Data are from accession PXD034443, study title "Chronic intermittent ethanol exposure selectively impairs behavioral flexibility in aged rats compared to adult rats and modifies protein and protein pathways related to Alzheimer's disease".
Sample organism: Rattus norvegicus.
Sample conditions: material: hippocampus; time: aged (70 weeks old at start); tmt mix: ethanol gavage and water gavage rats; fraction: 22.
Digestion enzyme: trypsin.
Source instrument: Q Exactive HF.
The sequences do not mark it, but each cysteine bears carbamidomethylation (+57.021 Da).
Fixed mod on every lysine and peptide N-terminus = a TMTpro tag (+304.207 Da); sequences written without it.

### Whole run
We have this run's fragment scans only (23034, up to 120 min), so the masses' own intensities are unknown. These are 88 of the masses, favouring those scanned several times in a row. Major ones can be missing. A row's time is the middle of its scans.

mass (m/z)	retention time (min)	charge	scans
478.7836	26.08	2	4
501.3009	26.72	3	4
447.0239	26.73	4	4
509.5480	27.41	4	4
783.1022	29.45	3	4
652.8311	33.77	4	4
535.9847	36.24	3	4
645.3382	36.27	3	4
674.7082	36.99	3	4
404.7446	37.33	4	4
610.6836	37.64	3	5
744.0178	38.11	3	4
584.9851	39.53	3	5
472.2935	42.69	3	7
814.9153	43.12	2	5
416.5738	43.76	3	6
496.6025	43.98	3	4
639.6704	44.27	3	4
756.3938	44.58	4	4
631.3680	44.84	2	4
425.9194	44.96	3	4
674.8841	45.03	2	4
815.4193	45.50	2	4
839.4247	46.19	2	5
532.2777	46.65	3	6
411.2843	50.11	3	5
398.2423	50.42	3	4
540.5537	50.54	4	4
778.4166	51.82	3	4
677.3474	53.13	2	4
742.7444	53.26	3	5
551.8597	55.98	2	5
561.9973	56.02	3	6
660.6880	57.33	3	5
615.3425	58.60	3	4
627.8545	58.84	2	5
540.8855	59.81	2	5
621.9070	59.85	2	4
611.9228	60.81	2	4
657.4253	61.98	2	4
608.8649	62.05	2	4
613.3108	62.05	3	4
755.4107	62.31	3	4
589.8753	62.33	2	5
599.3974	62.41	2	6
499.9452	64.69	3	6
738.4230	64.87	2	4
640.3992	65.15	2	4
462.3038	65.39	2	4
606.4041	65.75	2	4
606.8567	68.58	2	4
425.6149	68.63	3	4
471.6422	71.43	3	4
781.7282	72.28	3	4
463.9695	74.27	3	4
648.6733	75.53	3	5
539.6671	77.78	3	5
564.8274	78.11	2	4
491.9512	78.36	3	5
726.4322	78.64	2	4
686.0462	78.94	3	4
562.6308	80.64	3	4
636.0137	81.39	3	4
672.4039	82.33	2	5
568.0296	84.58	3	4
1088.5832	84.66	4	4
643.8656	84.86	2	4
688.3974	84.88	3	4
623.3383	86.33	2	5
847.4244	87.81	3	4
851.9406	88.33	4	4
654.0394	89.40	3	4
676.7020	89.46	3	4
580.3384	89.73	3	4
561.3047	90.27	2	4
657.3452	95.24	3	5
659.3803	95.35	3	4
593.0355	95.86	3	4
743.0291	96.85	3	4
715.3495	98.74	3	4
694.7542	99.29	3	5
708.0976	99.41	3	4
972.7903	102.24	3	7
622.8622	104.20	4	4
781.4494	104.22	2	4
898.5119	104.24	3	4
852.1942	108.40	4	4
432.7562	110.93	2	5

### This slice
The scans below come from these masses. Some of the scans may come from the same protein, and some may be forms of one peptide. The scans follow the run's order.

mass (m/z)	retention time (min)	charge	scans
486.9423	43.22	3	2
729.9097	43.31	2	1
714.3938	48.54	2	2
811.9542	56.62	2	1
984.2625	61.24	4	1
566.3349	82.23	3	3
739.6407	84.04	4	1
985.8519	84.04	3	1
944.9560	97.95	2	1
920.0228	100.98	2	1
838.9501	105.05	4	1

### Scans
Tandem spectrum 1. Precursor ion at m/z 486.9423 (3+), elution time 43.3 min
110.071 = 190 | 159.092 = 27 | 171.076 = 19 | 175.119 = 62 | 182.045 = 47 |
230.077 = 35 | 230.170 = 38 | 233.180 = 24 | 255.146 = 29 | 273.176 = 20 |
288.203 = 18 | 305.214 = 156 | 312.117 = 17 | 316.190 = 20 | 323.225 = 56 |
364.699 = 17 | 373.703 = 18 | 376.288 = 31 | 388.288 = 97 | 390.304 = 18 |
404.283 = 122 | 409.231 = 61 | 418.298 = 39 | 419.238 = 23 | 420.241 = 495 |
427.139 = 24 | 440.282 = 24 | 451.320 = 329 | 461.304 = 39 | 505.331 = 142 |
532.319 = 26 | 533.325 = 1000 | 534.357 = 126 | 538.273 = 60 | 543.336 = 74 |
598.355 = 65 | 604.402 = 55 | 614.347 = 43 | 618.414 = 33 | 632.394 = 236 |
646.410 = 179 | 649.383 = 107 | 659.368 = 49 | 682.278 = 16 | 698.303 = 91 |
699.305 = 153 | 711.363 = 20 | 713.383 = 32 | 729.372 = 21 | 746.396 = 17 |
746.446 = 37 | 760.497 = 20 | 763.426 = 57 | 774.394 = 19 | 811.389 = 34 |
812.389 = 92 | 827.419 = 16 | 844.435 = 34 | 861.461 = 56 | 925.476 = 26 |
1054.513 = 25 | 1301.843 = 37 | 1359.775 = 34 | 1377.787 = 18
Sequences that fit: {"DLVNDM[Oxidation]K": 0.99}
Labelled peaks: 533.325: b2, 420.241: b1, 451.320: y1, 632.394: b3, 305.214: whole tag, 505.331: a2, 534.357: y2-CH4SO, 649.383: y3-CH4SO, 598.355: y2, 763.426: y4-CH4SO, 861.461: b5, 604.402: a3, 230.077: int(ND), 844.435: b5-NH3, 713.383: y3, 827.419: y4
Apparently also in the isolation window: VEILCEHPR [z=3] - 175.119: y1, 409.231: y3, 538.273: y4, 646.410: b3, 698.303: y5, 811.389: y6

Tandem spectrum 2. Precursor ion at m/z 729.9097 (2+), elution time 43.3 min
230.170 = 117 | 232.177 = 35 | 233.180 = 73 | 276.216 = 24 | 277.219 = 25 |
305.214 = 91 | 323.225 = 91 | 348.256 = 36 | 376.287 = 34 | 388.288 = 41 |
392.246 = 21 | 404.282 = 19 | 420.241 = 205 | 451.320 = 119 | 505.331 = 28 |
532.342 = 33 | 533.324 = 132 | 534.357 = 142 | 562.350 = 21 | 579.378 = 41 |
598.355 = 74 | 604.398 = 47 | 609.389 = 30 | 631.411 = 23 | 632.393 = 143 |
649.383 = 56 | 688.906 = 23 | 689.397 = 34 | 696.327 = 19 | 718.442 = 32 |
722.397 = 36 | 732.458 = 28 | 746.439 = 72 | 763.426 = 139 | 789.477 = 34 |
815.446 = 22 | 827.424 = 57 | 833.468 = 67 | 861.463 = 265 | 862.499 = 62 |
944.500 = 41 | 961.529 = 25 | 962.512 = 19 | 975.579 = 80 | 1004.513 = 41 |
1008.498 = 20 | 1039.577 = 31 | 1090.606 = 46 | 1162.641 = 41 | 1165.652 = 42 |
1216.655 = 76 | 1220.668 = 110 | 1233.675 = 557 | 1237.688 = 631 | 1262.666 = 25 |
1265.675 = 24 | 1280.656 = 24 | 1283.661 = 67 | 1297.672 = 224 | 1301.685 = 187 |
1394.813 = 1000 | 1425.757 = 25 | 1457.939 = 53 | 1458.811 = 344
The same neutral mass as scan 1, at another charge and at about the same time. The peaks in common include that scan's b1, b2, b3, b5, y1, y2 and y4.
Sequences that fit: {"DLVNDM[Oxidation]K": 0.99}
Labelled peaks: 1458.811: prec, 861.463: b5, 420.241: b1, 632.393: b3, 534.357: y2-CH4SO, 763.426: y4-CH4SO, 533.324: b2, 451.320: y1, 305.214: whole tag, 975.579: y6-CH4SO, 598.355: y2, 746.439: b4, 833.468: a5, 862.499: y5-CH4SO, 827.424: y4, 649.383: y3-CH4SO, 604.398: a3, 944.500: b6-CH4SO, 718.442: a4, 1039.577: y6, 505.331: a2, 392.246: a1, 1008.498: b6

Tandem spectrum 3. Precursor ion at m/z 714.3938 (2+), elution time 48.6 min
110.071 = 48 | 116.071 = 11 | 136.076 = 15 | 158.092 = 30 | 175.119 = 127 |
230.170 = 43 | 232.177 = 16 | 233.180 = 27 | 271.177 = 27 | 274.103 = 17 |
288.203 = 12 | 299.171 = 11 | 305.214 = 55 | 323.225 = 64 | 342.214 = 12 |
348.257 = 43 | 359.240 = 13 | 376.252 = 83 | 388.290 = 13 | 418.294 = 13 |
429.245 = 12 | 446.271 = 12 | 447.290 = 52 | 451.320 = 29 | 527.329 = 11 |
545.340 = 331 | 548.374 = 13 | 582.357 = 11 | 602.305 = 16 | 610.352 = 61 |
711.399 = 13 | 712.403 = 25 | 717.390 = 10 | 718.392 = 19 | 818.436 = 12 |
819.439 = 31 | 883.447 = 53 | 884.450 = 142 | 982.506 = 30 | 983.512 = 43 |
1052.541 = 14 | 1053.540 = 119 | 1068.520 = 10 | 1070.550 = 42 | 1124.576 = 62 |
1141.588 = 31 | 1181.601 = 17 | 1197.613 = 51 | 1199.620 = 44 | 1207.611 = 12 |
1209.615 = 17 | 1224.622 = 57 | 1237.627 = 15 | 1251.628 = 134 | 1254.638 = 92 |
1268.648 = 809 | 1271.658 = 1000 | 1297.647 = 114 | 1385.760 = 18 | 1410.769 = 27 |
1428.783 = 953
Sequences that fit: {"AAYTGDVSALR": 0.99}
Labelled peaks: 545.340: y5, 175.119: y1, 376.252: b1, 610.352: b3, 305.214: whole tag, 883.447: b6, 447.290: b2, 348.257: a1, 158.092: y1-NH3, 271.177: y2-NH3, 136.076: imm(Y), 1052.541: y10, 359.240: y3, 711.399: b4, 429.245: y4-NH3, 446.271: y4, 342.214: y3-NH3, 288.203: y2, 818.436: y8, 527.329: y5-H2O, 582.357: a3, 717.390: y7

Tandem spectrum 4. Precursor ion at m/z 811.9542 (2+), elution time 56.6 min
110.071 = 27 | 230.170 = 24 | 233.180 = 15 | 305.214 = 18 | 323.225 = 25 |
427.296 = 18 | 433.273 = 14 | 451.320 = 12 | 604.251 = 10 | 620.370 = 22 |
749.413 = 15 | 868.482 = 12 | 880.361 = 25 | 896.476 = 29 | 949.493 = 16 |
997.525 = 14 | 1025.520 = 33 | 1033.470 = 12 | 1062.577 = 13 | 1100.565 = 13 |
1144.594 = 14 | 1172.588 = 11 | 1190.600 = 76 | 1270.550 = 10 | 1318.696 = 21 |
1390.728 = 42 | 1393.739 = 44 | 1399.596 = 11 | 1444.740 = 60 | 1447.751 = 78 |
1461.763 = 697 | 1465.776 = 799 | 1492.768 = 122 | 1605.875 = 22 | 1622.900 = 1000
Sequences that fit: {"QQIAEEFK with a sodium ion in place of a proton (+21.982 Da) (unlocalised)": 0.40}
Labelled peaks: 1622.900: prec, 1025.520: b6, 896.476: b5, 305.214: whole tag, 949.493: y5, 1144.594: a7, 433.273: b1, 997.525: a6, 1062.577: y6, 868.482: a5, 451.320: y1, 1172.588: b7

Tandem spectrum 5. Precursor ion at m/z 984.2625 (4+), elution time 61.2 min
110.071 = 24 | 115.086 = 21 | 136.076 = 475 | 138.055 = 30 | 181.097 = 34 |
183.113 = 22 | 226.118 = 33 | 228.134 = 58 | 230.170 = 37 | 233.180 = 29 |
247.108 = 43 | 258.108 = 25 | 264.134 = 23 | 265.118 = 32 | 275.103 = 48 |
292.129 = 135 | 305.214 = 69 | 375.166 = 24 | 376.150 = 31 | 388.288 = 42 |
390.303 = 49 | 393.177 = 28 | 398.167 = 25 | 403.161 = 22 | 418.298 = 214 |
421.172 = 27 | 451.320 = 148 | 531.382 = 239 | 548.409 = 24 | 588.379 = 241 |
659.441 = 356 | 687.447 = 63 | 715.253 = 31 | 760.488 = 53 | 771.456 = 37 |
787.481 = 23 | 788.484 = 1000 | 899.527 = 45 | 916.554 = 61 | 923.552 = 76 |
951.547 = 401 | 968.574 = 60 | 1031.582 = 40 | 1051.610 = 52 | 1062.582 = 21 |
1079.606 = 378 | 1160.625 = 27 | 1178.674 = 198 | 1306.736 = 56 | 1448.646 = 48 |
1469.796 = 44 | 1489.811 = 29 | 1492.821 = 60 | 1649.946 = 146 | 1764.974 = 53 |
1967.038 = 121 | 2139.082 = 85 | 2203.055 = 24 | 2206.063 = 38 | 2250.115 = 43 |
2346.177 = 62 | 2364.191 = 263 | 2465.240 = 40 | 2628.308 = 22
Sequences that fit: {"ILQEYQVQYTPQGDSDDGKEN[Deamidated]QTVHK": 0.90}
Labelled peaks: 788.484: b4, 136.076: imm(Y), 951.547: b5, 1079.606: b6, 659.441: b3, 2364.191: y16, 588.379: y2, 531.382: b2, 418.298: b1, 1178.674: b7, 451.320: y1, 1649.946: y9, 292.129: int(YQ), 1967.038: y12, 2139.082: y14, 923.552: a5, 305.214: whole tag, 687.447: y3, 2346.177: y16-H2O, 916.554: y5, 228.134: int(QV), 1306.736: b8, 1764.974: y10, 760.488: a4, 1051.610: a6, 390.303: a1, 899.527: y5-NH3, 1469.796: b9, 2250.115: y15-NH3, 247.108: int(YT-H2O), 1031.582: y6, 2465.240: y17, 771.456: b4-NH3, 226.118: int(PQ), 265.118: int(YT), 393.177: int(QYT), 421.172: int(QEY), 1160.625: y7, 258.108: int(QE), 398.167: int(PQGD), 375.166: int(QYT-H2O), 110.071: imm(H), 264.134: int(YQ-CO), 2628.308: y18, 403.161: int(QEY-H2O), 1062.582: b6-NH3

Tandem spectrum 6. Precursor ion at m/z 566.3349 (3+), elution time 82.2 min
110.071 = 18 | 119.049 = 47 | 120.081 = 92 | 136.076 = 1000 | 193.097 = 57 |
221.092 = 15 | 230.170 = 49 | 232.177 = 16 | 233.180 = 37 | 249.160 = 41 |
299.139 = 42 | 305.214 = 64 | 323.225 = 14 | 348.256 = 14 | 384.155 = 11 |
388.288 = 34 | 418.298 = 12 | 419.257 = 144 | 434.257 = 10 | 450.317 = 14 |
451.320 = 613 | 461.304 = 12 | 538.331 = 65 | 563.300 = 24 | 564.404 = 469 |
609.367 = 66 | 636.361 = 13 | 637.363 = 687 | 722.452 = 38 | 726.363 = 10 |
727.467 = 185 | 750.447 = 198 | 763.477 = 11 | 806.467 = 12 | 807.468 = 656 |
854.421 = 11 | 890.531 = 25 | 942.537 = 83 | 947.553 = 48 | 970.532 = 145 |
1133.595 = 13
Sequences that fit: {"NFAIGYYLK": 0.99}
Labelled peaks: 136.076: imm(Y), 637.363: b3, 807.468: b5, 451.320: y1, 564.404: y2, 750.447: b4, 727.467: y3, 970.532: b6, 419.257: b1, 120.081: imm(F), 942.537: a6, 609.367: a3, 538.331: a2, 305.214: whole tag, 193.097: int(GY-CO), 947.553: y5, 722.452: a4, 890.531: y4, 221.092: int(GY), 1133.595: b7, 384.155: int(GYY)

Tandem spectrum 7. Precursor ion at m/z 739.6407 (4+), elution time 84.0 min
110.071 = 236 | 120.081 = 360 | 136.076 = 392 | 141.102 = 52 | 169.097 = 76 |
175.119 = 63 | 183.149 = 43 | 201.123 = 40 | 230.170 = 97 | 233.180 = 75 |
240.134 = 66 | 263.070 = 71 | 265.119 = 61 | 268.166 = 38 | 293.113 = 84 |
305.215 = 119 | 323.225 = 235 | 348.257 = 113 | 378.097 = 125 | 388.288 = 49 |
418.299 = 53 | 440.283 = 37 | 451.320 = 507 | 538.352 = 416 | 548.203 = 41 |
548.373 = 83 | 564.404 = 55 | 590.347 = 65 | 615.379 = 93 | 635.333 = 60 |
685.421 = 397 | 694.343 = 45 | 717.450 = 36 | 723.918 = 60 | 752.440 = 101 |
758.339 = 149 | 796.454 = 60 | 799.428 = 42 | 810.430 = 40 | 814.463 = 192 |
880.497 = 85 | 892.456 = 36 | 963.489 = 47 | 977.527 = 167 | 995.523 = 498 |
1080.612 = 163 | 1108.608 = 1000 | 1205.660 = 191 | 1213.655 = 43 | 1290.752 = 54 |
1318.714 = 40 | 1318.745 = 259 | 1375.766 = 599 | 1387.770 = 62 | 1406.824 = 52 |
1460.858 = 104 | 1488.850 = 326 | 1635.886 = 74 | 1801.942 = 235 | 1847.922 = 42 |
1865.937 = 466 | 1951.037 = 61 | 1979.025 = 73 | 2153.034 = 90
Sequences that fit: {"PGGVHQDLPLGLM[Oxidation]DDIYEFSK": 0.99}
Labelled peaks: 1108.608: b8, 1375.766: b11, 451.320: y1, 995.523: b7, 1865.937: b15, 538.352: y2, 685.421: y3, 136.076: imm(Y), 120.081: imm(F), 1488.850: b12, 1318.745: b10, 110.071: imm(H), 1801.942: b15-CH4SO, 814.463: y4, 1205.660: b9, 977.527: y5, 1080.612: a8, 378.097: int(M[Oxidation]DD), 305.215: whole tag, 1460.858: a12, 752.440: b5, 615.379: b4, 880.497: b6, 293.113: int(YE), 1635.886: b13, 1979.025: b16, 263.070: int(M[Oxidation]D), 1951.037: a16, 265.119: int(YE-CO), 796.454: y4-H2O, 1290.752: a10, 268.166: int(PLG)

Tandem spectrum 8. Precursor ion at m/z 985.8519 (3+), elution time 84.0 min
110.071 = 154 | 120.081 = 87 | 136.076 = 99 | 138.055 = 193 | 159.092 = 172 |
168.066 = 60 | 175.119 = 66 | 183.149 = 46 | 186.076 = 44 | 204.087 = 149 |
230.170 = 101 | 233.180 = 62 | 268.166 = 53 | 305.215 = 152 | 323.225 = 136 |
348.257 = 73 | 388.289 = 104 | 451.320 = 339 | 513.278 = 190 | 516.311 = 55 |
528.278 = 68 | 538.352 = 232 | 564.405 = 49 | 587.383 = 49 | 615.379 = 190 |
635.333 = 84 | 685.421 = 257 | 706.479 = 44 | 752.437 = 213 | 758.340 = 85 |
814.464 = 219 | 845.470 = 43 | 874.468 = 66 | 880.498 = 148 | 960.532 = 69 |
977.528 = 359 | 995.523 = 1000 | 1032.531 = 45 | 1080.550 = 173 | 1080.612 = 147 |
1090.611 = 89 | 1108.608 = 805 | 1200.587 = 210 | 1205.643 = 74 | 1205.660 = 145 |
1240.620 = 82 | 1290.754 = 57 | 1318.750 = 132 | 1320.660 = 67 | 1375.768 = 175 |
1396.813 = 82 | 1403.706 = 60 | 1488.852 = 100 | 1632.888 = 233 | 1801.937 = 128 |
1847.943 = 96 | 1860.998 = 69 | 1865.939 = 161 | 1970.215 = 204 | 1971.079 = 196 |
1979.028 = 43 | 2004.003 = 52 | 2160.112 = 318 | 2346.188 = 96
The same neutral mass as scan 7, at another charge and at about the same time. Recurring here: scan 7's b12, b15, b16, y1, y2, y3, y4 and y5.
Sequences that fit: {"PGGVHQDLPLGLM[Oxidation]DDIYEFSK": 0.99}
Labelled peaks: 995.523: b7, 1108.608: b8, 977.528: y5, 451.320: y1, 685.421: y3, 538.352: y2, 814.464: y4, 752.437: b5, 1200.587: b19-H2O^2+, 615.379: b4, 1375.768: b11, 1865.939: b15, 110.071: imm(H), 305.215: whole tag, 880.498: b6, 1080.612: a8, 1205.660: b9, 1318.750: b10, 1801.937: b15-CH4SO, 1488.852: b12, 136.076: imm(Y), 1847.943: y13, 1090.611: y6, 120.081: imm(F), 1240.620: y19-NH3^2+, 1205.643: y7, 1320.660: y8, 1403.706: y9-CH4SO, 1290.754: a10, 516.311: b3, 268.166: int(PLG), 587.383: a4, 1979.028: b16

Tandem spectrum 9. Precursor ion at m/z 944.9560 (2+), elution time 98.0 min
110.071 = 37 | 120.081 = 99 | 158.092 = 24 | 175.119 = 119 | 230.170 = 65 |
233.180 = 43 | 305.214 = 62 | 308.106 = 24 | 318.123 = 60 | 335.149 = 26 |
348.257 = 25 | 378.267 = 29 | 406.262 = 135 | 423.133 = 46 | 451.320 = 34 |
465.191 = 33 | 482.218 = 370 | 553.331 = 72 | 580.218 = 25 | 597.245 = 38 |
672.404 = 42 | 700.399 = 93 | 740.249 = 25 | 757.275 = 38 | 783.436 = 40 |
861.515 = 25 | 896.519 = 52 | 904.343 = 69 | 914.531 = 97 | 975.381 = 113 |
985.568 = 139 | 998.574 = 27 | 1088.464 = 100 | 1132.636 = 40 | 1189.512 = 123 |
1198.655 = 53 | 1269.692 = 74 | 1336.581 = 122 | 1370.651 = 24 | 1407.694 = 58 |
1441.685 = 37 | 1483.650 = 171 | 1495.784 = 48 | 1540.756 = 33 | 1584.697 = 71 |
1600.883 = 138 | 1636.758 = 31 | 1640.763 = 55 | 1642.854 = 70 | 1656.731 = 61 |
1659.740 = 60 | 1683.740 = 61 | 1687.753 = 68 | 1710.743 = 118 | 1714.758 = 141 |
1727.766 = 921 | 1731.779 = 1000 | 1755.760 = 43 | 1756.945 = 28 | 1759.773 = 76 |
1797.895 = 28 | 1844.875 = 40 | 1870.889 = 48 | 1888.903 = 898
Sequences that fit: {"TFFTLAFCDFCR": 0.99}
Labelled peaks: 1888.903: prec, 482.218: y3, 1483.650: y11, 985.568: b6, 406.262: b1, 1189.512: y9, 1336.581: y10, 175.119: y1, 975.381: y7, 1088.464: y8, 120.081: imm(F), 914.531: b5, 700.399: b3, 553.331: b2, 904.343: y6, 305.214: whole tag, 318.123: y2-NH3, 1407.694: b9, 896.519: b5-H2O, 423.133: int(FCD), 672.404: a3, 1132.636: b7, 783.436: b4-H2O, 757.275: y5, 597.245: y4, 465.191: y3-NH3, 378.267: a1, 335.149: y2, 740.249: y5-NH3, 580.218: y4-NH3, 158.092: y1-NH3

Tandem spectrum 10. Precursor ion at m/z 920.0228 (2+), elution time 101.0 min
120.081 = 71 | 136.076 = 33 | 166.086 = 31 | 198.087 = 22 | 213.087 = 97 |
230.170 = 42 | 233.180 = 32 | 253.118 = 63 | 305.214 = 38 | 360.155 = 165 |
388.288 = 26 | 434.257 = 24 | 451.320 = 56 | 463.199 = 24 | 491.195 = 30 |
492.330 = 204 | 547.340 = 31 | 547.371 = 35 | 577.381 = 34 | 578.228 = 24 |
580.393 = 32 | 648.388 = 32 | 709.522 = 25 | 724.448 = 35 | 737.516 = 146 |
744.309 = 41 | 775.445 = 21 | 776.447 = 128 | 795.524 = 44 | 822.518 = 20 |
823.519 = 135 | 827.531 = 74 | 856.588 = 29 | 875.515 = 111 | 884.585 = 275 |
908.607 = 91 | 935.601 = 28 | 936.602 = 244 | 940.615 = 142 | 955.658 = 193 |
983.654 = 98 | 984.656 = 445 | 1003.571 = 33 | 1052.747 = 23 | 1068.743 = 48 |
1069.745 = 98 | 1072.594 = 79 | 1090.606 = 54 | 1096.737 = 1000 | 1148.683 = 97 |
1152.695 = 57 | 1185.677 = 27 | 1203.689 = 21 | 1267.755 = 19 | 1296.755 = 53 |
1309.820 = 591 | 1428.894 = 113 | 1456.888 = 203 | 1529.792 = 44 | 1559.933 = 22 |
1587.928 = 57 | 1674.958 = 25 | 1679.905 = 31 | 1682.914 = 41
Sequences that fit: {"KFVIPDFMSF": 0.98}
Labelled peaks: 1096.737: b4, 884.585: b2, 955.658: a3, 360.155: int(PDF), 737.516: b1, 983.654: b3, 120.081: imm(F), 253.118: y2, 1068.743: a4, 305.214: whole tag, 166.086: y1, 491.195: int(PDFM), 856.588: a2, 709.522: a1, 578.228: int(PDFMS)

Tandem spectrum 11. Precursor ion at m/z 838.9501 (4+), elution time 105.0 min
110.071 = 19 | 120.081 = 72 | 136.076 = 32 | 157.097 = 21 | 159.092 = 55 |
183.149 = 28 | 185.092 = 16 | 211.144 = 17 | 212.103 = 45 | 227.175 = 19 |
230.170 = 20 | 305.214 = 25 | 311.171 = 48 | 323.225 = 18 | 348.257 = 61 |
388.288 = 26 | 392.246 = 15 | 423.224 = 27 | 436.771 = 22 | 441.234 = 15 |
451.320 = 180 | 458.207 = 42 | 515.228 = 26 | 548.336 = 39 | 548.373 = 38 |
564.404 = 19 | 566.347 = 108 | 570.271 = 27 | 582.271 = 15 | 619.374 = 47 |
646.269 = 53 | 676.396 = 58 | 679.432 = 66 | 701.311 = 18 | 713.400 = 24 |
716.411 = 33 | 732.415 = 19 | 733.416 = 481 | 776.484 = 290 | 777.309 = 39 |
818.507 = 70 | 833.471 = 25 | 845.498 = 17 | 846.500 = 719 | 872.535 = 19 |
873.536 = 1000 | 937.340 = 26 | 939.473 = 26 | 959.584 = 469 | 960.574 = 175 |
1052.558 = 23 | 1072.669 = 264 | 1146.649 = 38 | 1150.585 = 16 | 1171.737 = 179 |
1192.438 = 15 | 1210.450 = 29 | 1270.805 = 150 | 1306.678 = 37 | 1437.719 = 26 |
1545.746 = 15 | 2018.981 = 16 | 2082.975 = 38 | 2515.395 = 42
Sequences that fit: {"SGVAGGILLVVPNVM[Oxidation]GMMCWSPPLDK": 0.50, "SGVAGGILLVVPNVMGM[Oxidation]MCWSPPLDK": 0.45, "SGVAGGILLVVPNVMGMM[Oxidation]CWSPPLDK": 0.05}
These differ only in where the modification sits.
Labelled peaks (best match): 873.536: y5, 846.500: b7, 733.416: b6, 959.584: b8, 776.484: y4, 1072.669: b9, 451.320: y1, 1171.737: b10, 960.574: y6, 1270.805: b11, 566.347: y2, 818.507: a7, 679.432: y3, 676.396: b5, 159.092: imm(W), 646.269: int(PNVM[Oxidation]GM), 311.171: int(VPN), 619.374: b4, 212.103: int(PN), 458.207: int(PNVM[Oxidation]), 548.336: b3, 1146.649: y7, 2082.975: y15, 1306.678: y8, 183.149: int(PL-CO), 423.224: int(PPLD), 1437.719: y9, 515.228: int(PNVM[Oxidation]G), 305.214: whole tag, 157.097: int(GV), 227.175: int(IL), 211.144: int(PL), 185.092: int(SP), 2018.981: y15-CH4SO, 392.246: b1

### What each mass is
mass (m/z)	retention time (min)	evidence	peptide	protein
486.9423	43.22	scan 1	DLVNDM[Oxidation]K	Anxa5
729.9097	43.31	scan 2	DLVNDM[Oxidation]K	Anxa5
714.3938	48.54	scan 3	AAYTGDVSALR	Gls
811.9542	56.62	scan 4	QQIAEEFK + a sodium ion in place of a proton (+21.982 Da) (site open) (only a guess)	Anxa5, if the peptide is right
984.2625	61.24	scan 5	ILQEYQVQYTPQGDSDDGKEN[Deamidated]QTVHK	Gls
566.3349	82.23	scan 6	NFAIGYYLK	Gls
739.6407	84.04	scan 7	PGGVHQDLPLGLM[Oxidation]DDIYEFSK	Ndufs2
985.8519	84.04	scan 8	PGGVHQDLPLGLM[Oxidation]DDIYEFSK	Ndufs2
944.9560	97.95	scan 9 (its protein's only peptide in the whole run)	TFFTLAFCDFCR	Braf (rests on one peptide)
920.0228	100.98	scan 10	KFVIPDFMSF	Gls
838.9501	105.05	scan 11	SGVAGGILLVVPNVM[Oxidation]GMMCWSPPLDK (site uncertain)	Gls

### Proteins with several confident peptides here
- Scans 3, 5, 6, 10 and 11: 5 peptides of Glutaminase kidney isoform, mitochondrial (Gls, P13264). These scans cover residues 223-232, 393-401, 487-512, 565-575 and 643-668 of its 674 residues.